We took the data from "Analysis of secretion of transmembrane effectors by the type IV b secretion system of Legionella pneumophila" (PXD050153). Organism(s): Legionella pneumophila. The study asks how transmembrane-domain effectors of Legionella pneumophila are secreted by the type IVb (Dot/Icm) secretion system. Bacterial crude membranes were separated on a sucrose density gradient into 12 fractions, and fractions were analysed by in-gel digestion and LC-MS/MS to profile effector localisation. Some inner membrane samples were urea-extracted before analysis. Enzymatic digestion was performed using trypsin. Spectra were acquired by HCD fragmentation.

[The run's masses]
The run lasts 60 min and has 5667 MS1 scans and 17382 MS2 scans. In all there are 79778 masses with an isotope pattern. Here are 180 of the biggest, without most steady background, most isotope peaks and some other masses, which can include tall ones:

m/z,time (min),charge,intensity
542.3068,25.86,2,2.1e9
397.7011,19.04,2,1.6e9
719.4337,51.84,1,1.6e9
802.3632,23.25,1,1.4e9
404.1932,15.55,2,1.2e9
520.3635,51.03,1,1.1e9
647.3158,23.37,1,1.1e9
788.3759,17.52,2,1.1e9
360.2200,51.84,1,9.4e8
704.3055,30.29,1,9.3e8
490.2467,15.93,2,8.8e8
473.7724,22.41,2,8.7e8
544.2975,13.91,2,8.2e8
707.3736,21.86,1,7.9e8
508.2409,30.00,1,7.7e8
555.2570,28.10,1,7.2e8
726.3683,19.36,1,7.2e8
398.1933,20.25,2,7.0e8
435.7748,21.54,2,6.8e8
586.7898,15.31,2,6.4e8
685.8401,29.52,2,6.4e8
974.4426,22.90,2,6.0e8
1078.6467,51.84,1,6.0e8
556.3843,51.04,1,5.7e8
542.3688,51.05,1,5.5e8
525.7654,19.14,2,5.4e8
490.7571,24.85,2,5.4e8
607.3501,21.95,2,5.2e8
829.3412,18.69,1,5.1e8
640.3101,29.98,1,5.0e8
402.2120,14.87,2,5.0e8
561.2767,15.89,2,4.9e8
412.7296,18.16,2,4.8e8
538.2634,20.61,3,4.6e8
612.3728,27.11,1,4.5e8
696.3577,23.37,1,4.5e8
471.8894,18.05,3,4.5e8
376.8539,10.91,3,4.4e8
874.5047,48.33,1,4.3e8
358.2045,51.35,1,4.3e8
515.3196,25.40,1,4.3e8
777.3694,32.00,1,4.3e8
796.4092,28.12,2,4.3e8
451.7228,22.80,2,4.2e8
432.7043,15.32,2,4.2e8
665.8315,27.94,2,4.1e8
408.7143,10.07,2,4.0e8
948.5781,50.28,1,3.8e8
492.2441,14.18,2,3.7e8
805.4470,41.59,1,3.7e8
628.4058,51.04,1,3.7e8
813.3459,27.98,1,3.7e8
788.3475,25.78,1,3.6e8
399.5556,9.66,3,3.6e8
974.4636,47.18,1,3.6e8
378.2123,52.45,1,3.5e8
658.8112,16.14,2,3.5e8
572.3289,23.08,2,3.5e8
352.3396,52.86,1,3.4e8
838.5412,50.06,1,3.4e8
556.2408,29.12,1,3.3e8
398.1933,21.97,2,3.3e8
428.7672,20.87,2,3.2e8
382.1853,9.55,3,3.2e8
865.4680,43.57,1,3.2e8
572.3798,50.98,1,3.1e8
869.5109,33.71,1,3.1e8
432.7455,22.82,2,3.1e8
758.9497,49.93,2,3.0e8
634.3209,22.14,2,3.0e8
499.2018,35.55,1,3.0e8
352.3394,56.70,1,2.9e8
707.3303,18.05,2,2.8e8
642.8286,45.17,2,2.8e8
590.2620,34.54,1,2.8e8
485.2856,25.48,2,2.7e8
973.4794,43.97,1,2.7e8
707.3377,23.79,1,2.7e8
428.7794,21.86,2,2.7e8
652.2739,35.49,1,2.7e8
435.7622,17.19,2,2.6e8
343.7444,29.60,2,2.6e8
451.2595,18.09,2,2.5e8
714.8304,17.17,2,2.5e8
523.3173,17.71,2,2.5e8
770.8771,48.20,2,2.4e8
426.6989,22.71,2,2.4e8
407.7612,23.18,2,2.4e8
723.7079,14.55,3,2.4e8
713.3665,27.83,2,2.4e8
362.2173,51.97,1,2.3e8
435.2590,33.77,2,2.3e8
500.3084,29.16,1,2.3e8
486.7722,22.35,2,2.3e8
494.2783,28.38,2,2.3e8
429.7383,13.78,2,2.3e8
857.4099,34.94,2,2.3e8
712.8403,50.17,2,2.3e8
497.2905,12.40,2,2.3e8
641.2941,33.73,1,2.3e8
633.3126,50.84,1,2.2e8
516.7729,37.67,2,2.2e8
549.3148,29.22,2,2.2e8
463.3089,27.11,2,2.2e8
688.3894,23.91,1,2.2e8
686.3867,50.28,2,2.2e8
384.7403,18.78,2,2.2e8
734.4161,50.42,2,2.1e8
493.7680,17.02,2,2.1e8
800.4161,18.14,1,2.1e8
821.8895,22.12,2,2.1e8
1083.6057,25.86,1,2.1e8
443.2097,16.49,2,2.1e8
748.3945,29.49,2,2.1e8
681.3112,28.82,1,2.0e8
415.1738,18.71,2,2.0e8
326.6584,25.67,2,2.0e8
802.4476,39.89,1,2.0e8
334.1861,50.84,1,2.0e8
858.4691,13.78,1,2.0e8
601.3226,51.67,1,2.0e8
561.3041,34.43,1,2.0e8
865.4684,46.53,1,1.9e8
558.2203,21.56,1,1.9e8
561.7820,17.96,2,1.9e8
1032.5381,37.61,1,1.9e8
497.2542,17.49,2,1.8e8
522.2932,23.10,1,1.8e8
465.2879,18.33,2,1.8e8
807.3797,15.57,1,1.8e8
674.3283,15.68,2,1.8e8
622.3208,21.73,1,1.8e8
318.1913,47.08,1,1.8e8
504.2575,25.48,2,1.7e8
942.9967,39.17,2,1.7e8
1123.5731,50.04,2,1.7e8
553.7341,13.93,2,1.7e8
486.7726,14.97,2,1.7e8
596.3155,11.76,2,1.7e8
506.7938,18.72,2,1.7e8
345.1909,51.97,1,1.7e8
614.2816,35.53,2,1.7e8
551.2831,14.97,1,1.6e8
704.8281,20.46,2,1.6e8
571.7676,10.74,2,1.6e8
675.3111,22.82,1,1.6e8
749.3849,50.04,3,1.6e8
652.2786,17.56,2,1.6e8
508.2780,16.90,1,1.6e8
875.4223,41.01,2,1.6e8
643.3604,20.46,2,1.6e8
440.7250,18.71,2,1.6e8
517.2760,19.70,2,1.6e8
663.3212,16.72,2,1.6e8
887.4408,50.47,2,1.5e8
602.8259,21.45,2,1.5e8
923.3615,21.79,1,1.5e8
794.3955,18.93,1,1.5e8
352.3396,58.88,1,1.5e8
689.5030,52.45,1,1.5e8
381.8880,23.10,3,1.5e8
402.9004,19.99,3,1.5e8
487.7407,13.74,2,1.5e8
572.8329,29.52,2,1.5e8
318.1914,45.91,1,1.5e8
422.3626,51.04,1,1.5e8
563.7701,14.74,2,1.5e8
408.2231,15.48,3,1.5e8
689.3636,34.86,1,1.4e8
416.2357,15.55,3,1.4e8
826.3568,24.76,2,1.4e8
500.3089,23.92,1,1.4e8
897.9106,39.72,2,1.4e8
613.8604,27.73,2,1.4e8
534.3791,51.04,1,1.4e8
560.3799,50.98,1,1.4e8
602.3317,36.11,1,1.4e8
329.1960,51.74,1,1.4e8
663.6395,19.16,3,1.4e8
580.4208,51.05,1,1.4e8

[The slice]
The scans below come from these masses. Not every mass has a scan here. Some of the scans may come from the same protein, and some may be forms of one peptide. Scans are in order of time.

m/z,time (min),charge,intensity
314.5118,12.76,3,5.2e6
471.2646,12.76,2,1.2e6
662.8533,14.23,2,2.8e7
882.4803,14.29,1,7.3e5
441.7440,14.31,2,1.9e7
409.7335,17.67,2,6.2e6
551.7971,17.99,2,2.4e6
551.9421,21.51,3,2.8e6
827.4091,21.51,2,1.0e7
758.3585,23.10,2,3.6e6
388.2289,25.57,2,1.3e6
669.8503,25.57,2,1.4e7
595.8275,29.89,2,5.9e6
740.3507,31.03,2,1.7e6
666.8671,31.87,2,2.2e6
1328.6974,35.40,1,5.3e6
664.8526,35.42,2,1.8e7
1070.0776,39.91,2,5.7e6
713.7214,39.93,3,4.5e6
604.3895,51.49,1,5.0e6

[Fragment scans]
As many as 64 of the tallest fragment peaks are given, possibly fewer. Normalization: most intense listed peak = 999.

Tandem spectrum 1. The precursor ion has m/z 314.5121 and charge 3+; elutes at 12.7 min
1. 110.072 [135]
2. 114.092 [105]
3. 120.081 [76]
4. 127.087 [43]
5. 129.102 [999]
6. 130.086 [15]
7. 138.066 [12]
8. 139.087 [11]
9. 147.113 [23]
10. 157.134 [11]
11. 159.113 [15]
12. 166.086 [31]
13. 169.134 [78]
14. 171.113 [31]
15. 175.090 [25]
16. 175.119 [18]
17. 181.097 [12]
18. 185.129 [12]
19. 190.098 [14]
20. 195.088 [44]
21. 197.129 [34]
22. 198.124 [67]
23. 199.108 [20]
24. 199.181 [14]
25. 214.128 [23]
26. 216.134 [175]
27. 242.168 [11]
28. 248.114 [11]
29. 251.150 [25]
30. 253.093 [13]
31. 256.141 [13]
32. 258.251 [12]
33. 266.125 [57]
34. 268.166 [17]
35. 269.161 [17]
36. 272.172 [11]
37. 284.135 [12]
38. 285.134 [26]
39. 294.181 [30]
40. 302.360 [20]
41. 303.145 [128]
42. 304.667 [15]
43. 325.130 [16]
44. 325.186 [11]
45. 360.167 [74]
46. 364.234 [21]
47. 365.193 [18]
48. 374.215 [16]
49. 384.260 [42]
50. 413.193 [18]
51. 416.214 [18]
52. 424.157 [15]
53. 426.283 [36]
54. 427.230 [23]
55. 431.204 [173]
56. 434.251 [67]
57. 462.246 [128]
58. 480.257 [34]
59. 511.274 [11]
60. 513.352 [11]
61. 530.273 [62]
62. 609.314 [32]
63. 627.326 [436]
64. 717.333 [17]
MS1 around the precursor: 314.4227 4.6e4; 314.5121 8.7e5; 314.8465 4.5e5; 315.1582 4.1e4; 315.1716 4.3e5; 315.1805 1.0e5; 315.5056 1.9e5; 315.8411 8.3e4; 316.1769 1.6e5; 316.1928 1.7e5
Top hit: VSKPVAGHF
Estimated probability: 99%
Alternatives: nothing close
Ion assignments: y1 = 166.09, y2 = 303.15, y3 = 360.17, y4 = 431.20, y5 = 530.27, y6 = 627.33, y2-H2O = 285.13, y4-H2O = 413.19, a2 = 159.11, internal AGH = 266.13, internal PVA = 268.17, internal PVAG = 325.19, internal VAGH = 365.19, internal PVAGH = 462.25, immonium H = 110.07, immonium F = 120.08

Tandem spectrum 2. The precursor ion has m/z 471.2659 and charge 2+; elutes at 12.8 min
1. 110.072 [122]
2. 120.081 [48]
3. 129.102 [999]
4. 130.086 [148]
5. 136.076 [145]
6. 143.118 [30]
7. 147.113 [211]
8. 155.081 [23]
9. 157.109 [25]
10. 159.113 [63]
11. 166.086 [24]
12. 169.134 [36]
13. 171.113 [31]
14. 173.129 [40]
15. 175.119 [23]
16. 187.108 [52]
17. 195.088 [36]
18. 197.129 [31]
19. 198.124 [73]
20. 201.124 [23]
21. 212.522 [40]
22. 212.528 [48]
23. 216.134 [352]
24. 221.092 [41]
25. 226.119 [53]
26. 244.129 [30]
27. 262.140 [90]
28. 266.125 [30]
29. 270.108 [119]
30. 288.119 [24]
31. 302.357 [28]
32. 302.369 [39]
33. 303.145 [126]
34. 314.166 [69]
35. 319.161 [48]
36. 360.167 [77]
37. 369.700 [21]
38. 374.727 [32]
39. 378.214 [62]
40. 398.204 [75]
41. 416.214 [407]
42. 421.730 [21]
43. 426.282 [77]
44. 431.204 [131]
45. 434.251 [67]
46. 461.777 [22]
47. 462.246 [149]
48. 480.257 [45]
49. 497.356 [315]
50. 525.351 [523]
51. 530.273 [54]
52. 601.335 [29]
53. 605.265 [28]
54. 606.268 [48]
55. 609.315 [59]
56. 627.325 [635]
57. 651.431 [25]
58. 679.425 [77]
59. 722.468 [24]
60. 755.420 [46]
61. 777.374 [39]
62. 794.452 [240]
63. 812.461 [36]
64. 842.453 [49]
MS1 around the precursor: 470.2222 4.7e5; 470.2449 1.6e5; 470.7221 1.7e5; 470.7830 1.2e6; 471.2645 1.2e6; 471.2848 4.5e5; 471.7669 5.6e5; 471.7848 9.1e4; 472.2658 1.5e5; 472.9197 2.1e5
Same neutral mass as scan 1, at another charge and at about the same time. Recurring here: that scan's y1, y2, y3, y4, y5 and y6.
Top hit: VSKPVAGHF
Estimated probability: 99%
Alternatives: nothing close
Ion assignments: y1 = 166.09, y2 = 303.15, y3 = 360.17, y4 = 431.20, y5 = 530.27, y6 = 627.33, y6^2+ = 314.17, y7 = 755.42, y7^2+ = 378.21, y8 = 842.45, y8^2+ = 421.73, b2 = 187.11, y7-NH3^2+ = 369.70, a2 = 159.11, internal AGH = 266.13, internal PVAGH = 462.25, immonium H = 110.07, immonium F = 120.08

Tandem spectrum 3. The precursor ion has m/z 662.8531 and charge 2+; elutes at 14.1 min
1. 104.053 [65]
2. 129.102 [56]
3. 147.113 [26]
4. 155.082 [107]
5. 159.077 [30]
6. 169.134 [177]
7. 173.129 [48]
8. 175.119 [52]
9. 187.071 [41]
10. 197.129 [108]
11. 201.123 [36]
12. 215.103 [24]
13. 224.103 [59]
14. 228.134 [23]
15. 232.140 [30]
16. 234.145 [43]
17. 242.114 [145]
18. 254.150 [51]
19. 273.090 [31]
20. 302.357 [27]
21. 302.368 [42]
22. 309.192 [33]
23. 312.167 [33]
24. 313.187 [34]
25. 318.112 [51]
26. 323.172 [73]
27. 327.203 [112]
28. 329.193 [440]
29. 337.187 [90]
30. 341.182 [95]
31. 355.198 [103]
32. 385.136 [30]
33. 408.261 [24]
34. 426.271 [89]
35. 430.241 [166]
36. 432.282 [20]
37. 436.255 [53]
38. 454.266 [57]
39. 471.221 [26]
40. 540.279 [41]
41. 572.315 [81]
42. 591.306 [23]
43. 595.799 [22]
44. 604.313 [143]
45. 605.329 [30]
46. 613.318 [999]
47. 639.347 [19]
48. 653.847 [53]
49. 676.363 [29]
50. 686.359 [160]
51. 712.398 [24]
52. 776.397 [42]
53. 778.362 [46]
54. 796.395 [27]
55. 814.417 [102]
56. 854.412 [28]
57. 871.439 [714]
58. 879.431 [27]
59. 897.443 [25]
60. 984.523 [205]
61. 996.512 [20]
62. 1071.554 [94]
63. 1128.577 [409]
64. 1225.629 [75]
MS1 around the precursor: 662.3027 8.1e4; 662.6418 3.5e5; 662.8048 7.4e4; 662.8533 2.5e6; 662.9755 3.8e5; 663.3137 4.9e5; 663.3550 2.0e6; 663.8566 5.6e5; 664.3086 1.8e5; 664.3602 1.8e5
Top hit: unknown

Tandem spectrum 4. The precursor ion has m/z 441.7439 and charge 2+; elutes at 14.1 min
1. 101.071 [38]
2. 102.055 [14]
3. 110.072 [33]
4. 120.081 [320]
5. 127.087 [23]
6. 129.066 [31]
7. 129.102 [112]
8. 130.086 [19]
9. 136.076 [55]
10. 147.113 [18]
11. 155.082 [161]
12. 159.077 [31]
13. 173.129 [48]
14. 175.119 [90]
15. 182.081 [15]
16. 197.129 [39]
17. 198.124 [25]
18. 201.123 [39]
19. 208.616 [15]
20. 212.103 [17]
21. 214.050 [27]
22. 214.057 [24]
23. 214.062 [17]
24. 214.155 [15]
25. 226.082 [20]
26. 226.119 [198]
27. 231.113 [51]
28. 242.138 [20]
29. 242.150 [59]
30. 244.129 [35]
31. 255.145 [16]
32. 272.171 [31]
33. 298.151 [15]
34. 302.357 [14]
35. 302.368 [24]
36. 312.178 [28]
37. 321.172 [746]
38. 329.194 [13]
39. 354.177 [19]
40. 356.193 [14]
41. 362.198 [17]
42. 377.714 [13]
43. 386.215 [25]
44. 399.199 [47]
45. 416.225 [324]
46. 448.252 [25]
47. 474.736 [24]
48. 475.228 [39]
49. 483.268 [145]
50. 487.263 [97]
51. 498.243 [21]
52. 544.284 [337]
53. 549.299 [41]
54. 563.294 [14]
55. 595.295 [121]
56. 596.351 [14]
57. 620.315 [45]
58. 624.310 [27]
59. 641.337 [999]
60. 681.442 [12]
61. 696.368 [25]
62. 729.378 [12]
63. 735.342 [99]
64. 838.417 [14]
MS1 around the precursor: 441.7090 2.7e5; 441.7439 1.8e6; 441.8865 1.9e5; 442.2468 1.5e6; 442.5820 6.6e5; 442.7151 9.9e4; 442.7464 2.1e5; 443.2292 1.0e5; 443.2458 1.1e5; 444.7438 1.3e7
Top hit: GAIPGAPGSR
Estimated probability: 99%
Alternatives: nothing close
Ion assignments: y1 = 175.12, y4 = 416.23, y5 = 487.26, y6 = 544.28, y7 = 641.34, y7^2+ = 321.17, y8^2+ = 377.71, b2 = 129.07, b3 = 242.15, y4-NH3 = 399.20, y7-NH3 = 624.31, a2 = 101.07, a3 = 214.16, internal PG-CO = 127.09, internal PG = 155.08, internal PGA = 226.12
Probable second peptide in the scan: KDKIEDLPNPR (3+), giving b2 = 244.13, y2 = 272.17, y3 = 386.22, y4 = 483.27, y5 = 596.35, b6 = 729.38

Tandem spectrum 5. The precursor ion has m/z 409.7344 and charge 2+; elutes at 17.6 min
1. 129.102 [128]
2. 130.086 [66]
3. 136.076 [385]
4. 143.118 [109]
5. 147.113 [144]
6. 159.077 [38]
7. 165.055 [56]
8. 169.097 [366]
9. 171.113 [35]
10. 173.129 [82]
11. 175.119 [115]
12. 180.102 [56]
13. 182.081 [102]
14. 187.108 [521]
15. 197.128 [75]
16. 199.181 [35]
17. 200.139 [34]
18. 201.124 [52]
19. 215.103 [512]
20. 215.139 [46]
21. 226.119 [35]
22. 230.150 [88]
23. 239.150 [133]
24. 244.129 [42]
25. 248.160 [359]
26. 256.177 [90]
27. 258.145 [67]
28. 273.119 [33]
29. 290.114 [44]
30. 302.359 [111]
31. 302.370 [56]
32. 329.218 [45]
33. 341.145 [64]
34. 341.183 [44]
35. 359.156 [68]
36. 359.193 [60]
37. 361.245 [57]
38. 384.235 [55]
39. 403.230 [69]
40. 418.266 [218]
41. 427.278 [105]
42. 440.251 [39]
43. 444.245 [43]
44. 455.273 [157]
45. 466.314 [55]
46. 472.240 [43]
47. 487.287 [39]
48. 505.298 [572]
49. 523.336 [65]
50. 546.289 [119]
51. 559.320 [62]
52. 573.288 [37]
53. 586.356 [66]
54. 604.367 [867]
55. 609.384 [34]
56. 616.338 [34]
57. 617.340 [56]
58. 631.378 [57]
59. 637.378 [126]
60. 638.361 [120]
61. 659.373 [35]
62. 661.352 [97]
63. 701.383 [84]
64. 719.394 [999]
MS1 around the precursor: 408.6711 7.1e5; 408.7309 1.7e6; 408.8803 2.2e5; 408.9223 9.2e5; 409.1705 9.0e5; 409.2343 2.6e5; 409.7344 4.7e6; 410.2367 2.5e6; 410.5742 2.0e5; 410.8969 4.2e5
Top hit: VDVSGLTK
Estimated probability: 99%
Alternatives: nothing close
Ion assignments: y1 = 147.11, y2 = 248.16, y3 = 361.25, y4 = 418.27, y5 = 505.30, y6 = 604.37, y7 = 719.39, b2 = 215.10, y1-H2O = 129.10, y1-NH3 = 130.09, y2-H2O = 230.15, y4-NH3^2+ = 201.12, y5-H2O = 487.29, y6-H2O = 586.36, y7-H2O = 701.38, a2 = 187.11, internal GL-CO = 143.12, internal GL = 171.11, internal LT-H2O = 197.13, internal LT = 215.14, internal VSG-H2O = 226.12, internal VSG = 244.13, internal SGL = 258.15, internal DVSG = 359.16, internal SGLT = 359.19

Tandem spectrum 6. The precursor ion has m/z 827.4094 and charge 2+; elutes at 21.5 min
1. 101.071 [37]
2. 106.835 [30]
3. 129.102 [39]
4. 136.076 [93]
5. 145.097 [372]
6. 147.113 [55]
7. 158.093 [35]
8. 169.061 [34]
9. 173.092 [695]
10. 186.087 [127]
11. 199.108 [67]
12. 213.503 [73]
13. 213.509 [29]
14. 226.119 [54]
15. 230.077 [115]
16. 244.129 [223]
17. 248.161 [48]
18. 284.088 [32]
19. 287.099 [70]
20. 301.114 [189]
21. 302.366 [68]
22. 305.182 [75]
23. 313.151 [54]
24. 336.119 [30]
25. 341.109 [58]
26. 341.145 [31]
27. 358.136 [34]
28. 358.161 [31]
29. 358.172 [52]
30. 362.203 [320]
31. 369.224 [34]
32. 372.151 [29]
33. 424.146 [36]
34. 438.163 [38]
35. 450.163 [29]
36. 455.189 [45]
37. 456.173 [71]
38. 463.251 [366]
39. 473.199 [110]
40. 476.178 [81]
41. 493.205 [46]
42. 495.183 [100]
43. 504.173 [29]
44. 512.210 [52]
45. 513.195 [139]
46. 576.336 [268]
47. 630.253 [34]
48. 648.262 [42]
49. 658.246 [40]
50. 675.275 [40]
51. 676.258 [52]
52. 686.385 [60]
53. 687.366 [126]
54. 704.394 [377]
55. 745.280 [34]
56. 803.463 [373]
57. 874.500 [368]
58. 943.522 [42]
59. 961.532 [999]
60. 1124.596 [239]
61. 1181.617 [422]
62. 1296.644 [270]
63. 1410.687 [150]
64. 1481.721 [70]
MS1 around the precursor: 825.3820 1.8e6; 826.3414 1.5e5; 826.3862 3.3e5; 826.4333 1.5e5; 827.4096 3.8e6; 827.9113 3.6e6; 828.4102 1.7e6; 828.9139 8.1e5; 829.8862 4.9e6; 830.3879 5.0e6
Top hit: TAANDGYSAVQLTGGTK
Estimated probability: 99%
Alternatives: nothing close
Ion assignments: y1 = 147.11, y2 = 248.16, y3 = 305.18, y4 = 362.20, y5 = 463.25, y6 = 576.34, y7 = 704.39, y8 = 803.46, y9 = 874.50, y10 = 961.53, y11 = 1124.60, y12 = 1181.62, y13 = 1296.64, y14 = 1410.69, y15 = 1481.72, b2 = 173.09, b3 = 244.13, b4 = 358.17, b5 = 473.20, y1-H2O = 129.10, y7-H2O = 686.39, y7-NH3 = 687.37, y10-H2O = 943.52, b3-H2O = 226.12, b4-NH3 = 341.15, b5-H2O = 455.19, b5-NH3 = 456.17, b6-H2O = 512.21, b6-NH3 = 513.20, b7-H2O = 675.28, b7-NH3 = 676.26, a2 = 145.10, internal AN-CO = 158.09, internal AN = 186.09, internal ND = 230.08, internal NDG = 287.10, internal AND = 301.11, internal DGY = 336.12, internal ANDG = 358.14, internal AAND = 372.15, internal NDGY = 450.16, immonium Q = 101.07, immonium Y = 136.08

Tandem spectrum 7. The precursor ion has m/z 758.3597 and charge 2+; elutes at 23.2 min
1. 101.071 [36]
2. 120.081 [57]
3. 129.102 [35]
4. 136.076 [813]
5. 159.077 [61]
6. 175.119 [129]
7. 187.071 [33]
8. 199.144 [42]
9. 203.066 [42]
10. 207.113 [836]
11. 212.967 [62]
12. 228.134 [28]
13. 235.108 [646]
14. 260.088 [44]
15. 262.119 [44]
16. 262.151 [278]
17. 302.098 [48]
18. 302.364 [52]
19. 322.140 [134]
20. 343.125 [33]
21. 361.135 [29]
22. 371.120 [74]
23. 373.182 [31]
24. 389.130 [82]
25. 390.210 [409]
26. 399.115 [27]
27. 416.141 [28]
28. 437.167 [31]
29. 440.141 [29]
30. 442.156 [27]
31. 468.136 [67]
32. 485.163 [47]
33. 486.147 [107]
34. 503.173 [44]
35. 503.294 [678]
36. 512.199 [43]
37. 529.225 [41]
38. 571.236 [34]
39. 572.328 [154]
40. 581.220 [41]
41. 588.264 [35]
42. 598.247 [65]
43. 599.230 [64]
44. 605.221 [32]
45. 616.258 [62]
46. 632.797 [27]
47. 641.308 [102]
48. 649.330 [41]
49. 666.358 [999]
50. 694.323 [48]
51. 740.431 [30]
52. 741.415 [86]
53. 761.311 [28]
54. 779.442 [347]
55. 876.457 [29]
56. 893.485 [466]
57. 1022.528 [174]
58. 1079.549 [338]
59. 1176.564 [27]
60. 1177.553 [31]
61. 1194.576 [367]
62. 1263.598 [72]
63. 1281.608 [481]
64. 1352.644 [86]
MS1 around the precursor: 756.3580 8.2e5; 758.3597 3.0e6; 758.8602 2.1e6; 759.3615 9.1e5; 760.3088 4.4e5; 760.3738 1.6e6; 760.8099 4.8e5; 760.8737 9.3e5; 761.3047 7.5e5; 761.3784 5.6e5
Top hit: YASN[Deamidated]GENLYLQSR
Estimated probability: 99%
Alternatives: nothing close
Ion assignments: y1 = 175.12, y2 = 262.15, y3 = 390.21, y4 = 503.29, y5 = 666.36, y6 = 779.44, y7 = 893.49, y8 = 1022.53, y9 = 1079.55, y10 = 1194.58, y11 = 1281.61, y11^2+ = 641.31, y12 = 1352.64, b2 = 235.11, b3 = 322.14, b4 = 437.17, y3-NH3 = 373.18, y5-NH3 = 649.33, y7-NH3 = 876.46, y10-H2O = 1176.56, y10-NH3 = 1177.55, y11-H2O = 1263.60, y11-NH3^2+ = 632.80, b6-H2O = 605.22, a2 = 207.11, internal AS = 159.08, internal GE = 187.07, internal SN[Deamidated] = 203.07, internal NL = 228.13, internal SN[Deamidated]G = 260.09, internal N[Deamidated]GE = 302.10, internal SN[Deamidated]GE = 389.13, internal N[Deamidated]GEN = 416.14, immonium Q = 101.07, immonium Y = 136.08

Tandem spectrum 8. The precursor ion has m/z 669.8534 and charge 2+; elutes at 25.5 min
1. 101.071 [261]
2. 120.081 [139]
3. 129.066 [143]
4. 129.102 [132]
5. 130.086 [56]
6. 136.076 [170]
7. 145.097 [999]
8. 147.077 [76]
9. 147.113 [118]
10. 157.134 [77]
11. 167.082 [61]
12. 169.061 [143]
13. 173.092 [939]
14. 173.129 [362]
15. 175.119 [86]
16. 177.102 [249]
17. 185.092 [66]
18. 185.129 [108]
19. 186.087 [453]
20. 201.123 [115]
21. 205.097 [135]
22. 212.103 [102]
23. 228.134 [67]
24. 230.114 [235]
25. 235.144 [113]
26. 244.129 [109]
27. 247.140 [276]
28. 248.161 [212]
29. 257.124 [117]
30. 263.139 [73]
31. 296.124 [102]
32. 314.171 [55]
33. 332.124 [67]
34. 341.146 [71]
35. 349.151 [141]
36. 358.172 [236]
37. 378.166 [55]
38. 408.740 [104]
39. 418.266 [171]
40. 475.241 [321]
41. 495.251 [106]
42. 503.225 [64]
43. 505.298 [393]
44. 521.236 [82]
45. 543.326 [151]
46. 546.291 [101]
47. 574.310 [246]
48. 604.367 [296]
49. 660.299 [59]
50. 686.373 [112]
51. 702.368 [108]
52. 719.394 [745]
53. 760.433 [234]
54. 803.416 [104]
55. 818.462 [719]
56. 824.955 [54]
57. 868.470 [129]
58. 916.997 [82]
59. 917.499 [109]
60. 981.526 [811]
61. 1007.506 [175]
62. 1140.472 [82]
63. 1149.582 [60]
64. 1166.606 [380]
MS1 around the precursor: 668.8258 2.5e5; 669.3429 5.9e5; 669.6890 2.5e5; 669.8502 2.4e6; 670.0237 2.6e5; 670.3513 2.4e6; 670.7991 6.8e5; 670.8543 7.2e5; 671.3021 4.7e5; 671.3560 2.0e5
Against scan 5, the neutral mass is about 520.24 Da heavier. The peaks in common include that scan's y1, y2, y4, y5, y6 and y7.
Top hit: TAGQYVDVSGLTK
Estimated probability: 90%
Alternatives: nothing close
Ion assignments: y1 = 147.11, y2 = 248.16, y4 = 418.27, y5 = 505.30, y6 = 604.37, y7 = 719.39, y8 = 818.46, y9 = 981.53, y11 = 1166.61, b2 = 173.09, b3 = 230.11, b4 = 358.17, b5 = 521.24, y1-H2O = 129.10, y1-NH3 = 130.09, y7-NH3 = 702.37, y10-H2O^2+ = 546.29, y11-NH3 = 1149.58, b3-H2O = 212.10, b4-NH3 = 341.15, b5-H2O = 503.23, a2 = 145.10, internal AG = 129.07, internal GQ = 186.09, internal YV-CO = 235.14, internal VSG = 244.13, internal AGQ = 257.12, internal YV = 263.14, internal VDV = 314.17, internal GQY = 349.15, internal YVD = 378.17, immonium Q = 101.07, immonium Y = 136.08

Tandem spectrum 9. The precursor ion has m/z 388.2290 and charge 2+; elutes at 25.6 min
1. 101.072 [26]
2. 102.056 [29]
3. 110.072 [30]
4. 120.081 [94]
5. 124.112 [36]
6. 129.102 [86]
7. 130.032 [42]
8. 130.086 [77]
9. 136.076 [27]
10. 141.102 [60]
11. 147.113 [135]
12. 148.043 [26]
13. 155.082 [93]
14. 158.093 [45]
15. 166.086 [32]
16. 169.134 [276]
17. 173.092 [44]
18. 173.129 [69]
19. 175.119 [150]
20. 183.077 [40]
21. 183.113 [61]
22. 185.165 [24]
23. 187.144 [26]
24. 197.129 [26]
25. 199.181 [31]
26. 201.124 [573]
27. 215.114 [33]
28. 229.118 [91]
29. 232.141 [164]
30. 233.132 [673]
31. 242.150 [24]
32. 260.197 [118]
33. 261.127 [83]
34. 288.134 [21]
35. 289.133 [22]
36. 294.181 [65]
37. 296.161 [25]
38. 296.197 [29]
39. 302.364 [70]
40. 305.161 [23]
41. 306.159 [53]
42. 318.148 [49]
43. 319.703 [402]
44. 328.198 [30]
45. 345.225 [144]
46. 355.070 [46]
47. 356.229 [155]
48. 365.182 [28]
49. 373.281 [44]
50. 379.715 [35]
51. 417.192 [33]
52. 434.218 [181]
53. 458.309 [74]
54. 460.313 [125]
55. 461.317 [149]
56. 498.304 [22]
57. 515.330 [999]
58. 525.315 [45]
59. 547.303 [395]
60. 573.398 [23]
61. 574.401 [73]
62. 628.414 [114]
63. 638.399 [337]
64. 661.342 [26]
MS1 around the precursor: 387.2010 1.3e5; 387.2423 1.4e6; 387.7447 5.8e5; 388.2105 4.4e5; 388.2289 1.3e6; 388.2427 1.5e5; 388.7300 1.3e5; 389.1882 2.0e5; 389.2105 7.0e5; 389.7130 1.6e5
Top hit: M[Oxidation]IGLLGR
Estimated probability: 99%
Alternatives: nothing close
Ion assignments: y1 = 175.12, y2 = 232.14, y3 = 345.23, y4 = 458.31, y5 = 515.33, y6 = 628.41, b2 = 261.13, b3 = 318.15, y1-NH3 = 158.09, y2-NH3 = 215.11, y3-NH3 = 328.20, y5-NH3 = 498.30, b2-CH4SO = 197.13, a2 = 233.13, p-CH4SO^2+ = 356.23, p-NH3^2+ = 379.72

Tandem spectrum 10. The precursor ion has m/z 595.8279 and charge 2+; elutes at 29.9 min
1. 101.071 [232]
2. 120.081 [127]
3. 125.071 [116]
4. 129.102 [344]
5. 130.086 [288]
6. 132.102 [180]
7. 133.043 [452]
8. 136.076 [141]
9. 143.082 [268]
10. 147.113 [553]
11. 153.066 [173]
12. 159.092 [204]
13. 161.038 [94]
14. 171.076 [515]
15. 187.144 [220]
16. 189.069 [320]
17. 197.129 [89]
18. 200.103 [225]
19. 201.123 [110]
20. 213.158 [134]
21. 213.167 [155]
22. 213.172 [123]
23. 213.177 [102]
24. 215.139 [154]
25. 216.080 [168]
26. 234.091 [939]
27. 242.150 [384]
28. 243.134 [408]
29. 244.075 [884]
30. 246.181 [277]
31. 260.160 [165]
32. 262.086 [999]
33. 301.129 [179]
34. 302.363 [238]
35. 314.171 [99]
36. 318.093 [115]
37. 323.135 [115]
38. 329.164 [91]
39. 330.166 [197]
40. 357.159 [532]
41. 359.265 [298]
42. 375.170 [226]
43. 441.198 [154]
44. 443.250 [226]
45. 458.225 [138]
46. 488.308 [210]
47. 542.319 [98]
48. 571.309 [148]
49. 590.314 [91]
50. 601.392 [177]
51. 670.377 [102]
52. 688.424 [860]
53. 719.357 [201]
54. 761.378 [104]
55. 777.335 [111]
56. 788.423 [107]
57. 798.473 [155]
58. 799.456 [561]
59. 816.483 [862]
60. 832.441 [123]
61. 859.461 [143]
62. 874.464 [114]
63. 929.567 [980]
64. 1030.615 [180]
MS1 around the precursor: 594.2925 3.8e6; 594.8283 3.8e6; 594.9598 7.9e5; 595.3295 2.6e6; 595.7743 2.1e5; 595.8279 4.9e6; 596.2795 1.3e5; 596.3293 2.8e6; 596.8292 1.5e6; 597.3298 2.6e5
Top hit: C[Carbamidomethyl]TIQSLELVK
Estimated probability: 99%
Alternatives: nothing close
Ion assignments: y1 = 147.11, y2 = 246.18, y3 = 359.27, y4 = 488.31, y5 = 601.39, y6 = 688.42, y7 = 816.48, y8 = 929.57, y9 = 1030.62, b2 = 262.09, b3 = 375.17, y1-H2O = 129.10, y1-NH3 = 130.09, y7-H2O = 798.47, y7-NH3 = 799.46, b2-H2O = 244.08, b3-H2O = 357.16, a1 = 133.04, a2 = 234.09, internal TI-CO = 187.14, internal TI-H2O = 197.13, internal SL = 201.12, internal LV = 213.16, internal TI = 215.14, internal IQ = 242.15, internal LE = 243.13, internal SLE = 330.17, internal SLEL = 443.25, internal QSLE = 458.23, immonium Q = 101.07

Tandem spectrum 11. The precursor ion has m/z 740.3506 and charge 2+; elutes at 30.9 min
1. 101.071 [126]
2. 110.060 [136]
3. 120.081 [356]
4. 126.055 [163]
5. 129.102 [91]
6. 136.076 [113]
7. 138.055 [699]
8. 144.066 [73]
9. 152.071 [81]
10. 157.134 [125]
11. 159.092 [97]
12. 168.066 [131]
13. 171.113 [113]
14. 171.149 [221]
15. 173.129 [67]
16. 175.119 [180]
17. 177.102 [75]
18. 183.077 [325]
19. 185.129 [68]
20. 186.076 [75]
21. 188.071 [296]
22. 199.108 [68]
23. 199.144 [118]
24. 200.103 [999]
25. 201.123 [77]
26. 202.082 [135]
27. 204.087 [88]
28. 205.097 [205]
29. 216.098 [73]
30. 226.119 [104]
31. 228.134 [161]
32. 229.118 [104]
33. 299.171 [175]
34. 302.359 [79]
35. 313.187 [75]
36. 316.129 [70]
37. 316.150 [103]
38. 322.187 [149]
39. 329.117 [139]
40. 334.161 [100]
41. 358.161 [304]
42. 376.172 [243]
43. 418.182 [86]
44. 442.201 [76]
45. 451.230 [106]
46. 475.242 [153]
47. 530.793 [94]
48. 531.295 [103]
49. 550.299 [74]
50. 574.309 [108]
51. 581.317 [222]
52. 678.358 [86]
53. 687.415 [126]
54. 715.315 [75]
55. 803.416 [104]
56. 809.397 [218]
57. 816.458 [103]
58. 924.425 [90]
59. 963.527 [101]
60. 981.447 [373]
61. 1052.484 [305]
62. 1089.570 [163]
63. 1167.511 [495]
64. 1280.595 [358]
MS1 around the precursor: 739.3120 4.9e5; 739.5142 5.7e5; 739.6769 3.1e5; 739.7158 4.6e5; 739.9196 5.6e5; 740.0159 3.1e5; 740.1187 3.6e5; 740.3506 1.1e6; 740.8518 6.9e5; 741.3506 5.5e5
Top hit: AQIDAGDMQVEFR
Estimated probability: 99%
Alternatives: nothing close
Ion assignments: y1 = 175.12, y2 = 322.19, y3 = 451.23, y4 = 550.30, y5 = 678.36, y6 = 809.40, y7 = 924.43, y8 = 981.45, y9 = 1052.48, y10 = 1167.51, y11 = 1280.60, b2 = 200.10, b3 = 313.19, b2-NH3 = 183.08, immonium Q = 101.07, immonium F = 120.08

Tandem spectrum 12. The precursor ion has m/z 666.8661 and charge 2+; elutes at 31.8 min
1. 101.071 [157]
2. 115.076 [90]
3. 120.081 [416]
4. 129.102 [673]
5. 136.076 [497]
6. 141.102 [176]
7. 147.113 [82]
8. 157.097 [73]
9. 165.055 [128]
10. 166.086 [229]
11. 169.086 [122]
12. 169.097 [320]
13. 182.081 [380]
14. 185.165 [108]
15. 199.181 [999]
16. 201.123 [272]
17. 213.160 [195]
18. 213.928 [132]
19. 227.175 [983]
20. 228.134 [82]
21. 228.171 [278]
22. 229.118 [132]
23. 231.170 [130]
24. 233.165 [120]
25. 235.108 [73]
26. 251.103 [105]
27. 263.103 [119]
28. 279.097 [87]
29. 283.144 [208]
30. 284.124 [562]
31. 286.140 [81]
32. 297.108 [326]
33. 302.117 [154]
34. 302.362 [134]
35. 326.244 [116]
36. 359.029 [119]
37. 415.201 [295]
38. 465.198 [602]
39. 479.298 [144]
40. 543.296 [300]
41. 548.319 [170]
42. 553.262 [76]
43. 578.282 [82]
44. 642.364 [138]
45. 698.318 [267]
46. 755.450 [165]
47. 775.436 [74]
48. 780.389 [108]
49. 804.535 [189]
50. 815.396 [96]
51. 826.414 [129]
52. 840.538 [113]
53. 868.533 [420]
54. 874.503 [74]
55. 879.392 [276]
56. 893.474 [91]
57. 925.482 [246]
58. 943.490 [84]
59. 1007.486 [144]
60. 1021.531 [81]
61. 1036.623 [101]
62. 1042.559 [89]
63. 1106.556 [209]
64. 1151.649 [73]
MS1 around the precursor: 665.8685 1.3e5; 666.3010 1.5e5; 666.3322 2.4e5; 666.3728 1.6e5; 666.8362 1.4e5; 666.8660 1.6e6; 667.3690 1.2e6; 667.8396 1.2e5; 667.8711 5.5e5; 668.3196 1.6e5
Top hit: not identified

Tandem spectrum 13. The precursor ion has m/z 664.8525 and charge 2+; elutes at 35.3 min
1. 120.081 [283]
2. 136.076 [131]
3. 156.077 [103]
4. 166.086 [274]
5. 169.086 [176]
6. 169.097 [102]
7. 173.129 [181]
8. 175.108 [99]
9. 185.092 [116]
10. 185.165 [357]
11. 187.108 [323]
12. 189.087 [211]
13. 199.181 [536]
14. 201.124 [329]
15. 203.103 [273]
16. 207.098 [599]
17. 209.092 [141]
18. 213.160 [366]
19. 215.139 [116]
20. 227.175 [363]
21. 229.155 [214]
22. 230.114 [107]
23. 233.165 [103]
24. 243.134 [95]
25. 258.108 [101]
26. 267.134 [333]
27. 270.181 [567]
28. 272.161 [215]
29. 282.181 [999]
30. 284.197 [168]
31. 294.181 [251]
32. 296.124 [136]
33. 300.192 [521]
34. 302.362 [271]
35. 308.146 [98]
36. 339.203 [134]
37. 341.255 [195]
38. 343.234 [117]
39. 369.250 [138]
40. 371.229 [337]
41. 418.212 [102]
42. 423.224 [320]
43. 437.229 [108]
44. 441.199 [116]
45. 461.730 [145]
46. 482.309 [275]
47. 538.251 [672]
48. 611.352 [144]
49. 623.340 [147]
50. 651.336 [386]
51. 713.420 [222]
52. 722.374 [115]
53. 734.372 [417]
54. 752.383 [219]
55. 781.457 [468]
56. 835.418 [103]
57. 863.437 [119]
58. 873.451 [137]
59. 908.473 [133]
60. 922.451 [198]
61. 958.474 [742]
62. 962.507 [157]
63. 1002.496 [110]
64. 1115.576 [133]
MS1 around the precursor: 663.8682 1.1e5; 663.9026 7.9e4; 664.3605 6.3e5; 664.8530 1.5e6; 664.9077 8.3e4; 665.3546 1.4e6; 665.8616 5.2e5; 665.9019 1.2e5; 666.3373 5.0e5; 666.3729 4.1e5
Top hit: VSIAPPVEDITTS
Estimated probability: 99%
Alternatives: nothing close
Ion assignments: y2 = 207.10, y3 = 308.15, y9 = 958.47, b2 = 187.11, b3 = 300.19, b4 = 371.23, b9 = 908.47, y2-H2O = 189.09, b2-H2O = 169.10, b3-H2O = 282.18, a4 = 343.23, internal SIA = 272.16, internal PPV = 294.18, internal PPVE = 423.22, internal PVED = 441.20, internal PPVED = 538.25, internal PPVEDI = 651.34

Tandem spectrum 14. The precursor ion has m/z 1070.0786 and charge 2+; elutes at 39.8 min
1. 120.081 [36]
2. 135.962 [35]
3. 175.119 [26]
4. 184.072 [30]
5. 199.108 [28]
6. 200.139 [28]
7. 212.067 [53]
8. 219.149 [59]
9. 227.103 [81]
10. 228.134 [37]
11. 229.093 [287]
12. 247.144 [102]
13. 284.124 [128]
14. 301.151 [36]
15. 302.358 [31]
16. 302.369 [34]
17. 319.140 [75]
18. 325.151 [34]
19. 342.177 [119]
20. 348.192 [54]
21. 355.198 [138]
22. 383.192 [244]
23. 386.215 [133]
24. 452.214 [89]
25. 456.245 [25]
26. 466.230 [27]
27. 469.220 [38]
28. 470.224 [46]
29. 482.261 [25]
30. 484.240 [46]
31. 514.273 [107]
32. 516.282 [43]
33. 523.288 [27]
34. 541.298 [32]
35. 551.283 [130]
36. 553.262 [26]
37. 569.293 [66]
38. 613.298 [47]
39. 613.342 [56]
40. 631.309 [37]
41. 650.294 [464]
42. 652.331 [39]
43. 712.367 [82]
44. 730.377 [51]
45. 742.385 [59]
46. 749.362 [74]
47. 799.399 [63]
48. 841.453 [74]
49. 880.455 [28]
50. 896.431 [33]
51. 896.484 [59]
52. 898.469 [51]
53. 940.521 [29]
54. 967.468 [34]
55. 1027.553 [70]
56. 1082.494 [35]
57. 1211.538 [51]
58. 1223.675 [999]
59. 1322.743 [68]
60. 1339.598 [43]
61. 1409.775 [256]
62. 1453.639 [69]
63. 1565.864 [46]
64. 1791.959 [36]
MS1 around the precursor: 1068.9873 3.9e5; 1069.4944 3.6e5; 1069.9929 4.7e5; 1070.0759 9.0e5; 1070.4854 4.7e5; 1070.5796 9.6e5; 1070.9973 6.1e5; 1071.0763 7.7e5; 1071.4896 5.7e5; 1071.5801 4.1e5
Top hit: VFTPEGVSVPVSVVEVQPNR
Estimated probability: 99%
Alternatives: nothing close
Ion assignments: y1 = 175.12, y3 = 386.22, y4 = 514.27, y5 = 613.34, y6 = 742.39, y7 = 841.45, y8 = 940.52, y9 = 1027.55, y11 = 1223.68, y12 = 1322.74, y13 = 1409.78, y15 = 1565.86, y17 = 1791.96, y17^2+ = 896.48, b2 = 247.14, b3 = 348.19, b6 = 631.31, b7 = 730.38, b6-H2O = 613.30, b7-H2O = 712.37, b8-H2O = 799.40, b9-H2O = 898.47, a2 = 219.15, internal TP = 199.11, internal VQ-CO = 200.14, internal PE = 227.10, internal VQ = 228.13, internal PEG = 284.12, internal PEGV = 383.19, internal VEVQ = 456.25, internal PEGVS = 470.22, internal PEGVSV = 569.29, immonium F = 120.08

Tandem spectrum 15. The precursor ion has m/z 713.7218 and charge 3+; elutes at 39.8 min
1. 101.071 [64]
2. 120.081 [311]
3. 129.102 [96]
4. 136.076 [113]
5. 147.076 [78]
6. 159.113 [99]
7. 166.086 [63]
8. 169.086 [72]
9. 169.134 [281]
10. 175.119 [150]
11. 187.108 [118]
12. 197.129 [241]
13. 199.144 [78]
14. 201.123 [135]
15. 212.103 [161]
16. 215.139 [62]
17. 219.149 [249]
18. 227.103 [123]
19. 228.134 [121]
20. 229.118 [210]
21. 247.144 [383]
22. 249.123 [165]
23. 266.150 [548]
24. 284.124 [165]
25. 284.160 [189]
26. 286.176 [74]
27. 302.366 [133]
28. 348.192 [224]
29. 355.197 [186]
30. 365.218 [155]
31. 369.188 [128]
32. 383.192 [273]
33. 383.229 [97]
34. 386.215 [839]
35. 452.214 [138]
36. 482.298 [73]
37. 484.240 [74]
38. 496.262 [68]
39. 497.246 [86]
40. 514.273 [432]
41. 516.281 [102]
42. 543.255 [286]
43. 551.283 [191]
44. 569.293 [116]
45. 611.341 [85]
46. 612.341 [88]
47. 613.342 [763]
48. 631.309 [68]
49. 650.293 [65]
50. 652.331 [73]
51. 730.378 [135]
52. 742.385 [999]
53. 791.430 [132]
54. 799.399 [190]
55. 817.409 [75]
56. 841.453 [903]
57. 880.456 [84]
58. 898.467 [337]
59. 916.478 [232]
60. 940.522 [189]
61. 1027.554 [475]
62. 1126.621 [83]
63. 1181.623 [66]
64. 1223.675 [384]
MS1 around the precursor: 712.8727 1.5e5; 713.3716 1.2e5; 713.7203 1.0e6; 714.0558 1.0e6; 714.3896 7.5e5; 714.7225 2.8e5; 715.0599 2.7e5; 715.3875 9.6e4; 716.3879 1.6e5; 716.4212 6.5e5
The same neutral mass as scan 14, at another charge and at about the same time. Recurring here: that scan's y3, y4, y5, y6, y7, y8, y9 and y11.
Top hit: VFTPEGVSVPVSVVEVQPNR
Estimated probability: 99%
Alternatives: nothing close
Ion assignments: y1 = 175.12, y3 = 386.22, y4 = 514.27, y5 = 613.34, y6 = 742.39, y7 = 841.45, y8 = 940.52, y9 = 1027.55, y10 = 1126.62, y11 = 1223.68, y11^2+ = 612.34, b2 = 247.14, b3 = 348.19, b6 = 631.31, b7 = 730.38, b8 = 817.41, b9 = 916.48, y3-NH3 = 369.19, y4-H2O = 496.26, y4-NH3 = 497.25, b8-H2O = 799.40, b9-H2O = 898.47, b12-H2O = 1181.62, a2 = 219.15, internal VS-CO = 159.11, internal VP-CO = 169.13, internal VS = 187.11, internal VP = 197.13, internal VV = 199.14, internal VE-CO = 201.12, internal PN = 212.10, internal PE = 227.10, internal VQ = 228.13, internal VE = 229.12, internal FT = 249.12, internal SVP-H2O = 266.15, internal PEG = 284.12, internal SVP = 284.16, internal VSV = 286.18, internal PEGV = 383.19, internal VSVP = 383.23, internal PVSVV = 482.30, internal PEGVSV = 569.29, internal PVSVVE = 611.34, immonium Q = 101.07, immonium F = 120.08

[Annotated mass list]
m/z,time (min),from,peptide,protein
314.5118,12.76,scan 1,VSKPVAGHF,rplC
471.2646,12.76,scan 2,VSKPVAGHF,rplC
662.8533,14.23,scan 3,unknown,-
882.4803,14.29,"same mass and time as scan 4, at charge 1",GAIPGAPGSR,rplC
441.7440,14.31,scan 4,GAIPGAPGSR,rplC
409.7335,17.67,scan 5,VDVSGLTK,rplC
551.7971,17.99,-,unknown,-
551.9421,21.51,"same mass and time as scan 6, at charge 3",TAANDGYSAVQLTGGTK,rplC
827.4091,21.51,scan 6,TAANDGYSAVQLTGGTK,rplC
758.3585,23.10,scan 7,YASN[Deamidated]GENLYLQSR,Outer membrane protein assembly factor BamC (A0A129F7K4)
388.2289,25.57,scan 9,M[Oxidation]IGLLGR,rplC
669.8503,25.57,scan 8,TAGQYVDVSGLTK,rplC
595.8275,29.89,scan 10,C[Carbamidomethyl]TIQSLELVK,rplC
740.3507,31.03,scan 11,AQIDAGDMQVEFR,rplC
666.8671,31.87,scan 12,unknown,-
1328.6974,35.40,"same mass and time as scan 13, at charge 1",VSIAPPVEDITTS,Outer membrane protein assembly factor BamC (A0A129F7K4)
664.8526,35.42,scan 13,VSIAPPVEDITTS,Outer membrane protein assembly factor BamC (A0A129F7K4)
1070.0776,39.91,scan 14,VFTPEGVSVPVSVVEVQPNR,rplC
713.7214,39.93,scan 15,VFTPEGVSVPVSVVEVQPNR,rplC
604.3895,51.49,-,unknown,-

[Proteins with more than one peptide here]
- Scans 1, 2, 4, 5, 6, 8, 9, 10, 11, 14 and 15: 9 peptides of Large ribosomal subunit protein uL3 (rplC, Q5ZYP3). These scans cover residues 2-8, 15-34, 40-56, 61-69, 72-84, 104-116, 172-181 and 193-202 of its 216 residues.
- Scans 7 and 13: 2 peptides of Outer membrane protein assembly factor BamC (NCTC12000_02457, A0A129F7K4). These scans cover residues 21-33 and 64-76 of its 76 residues.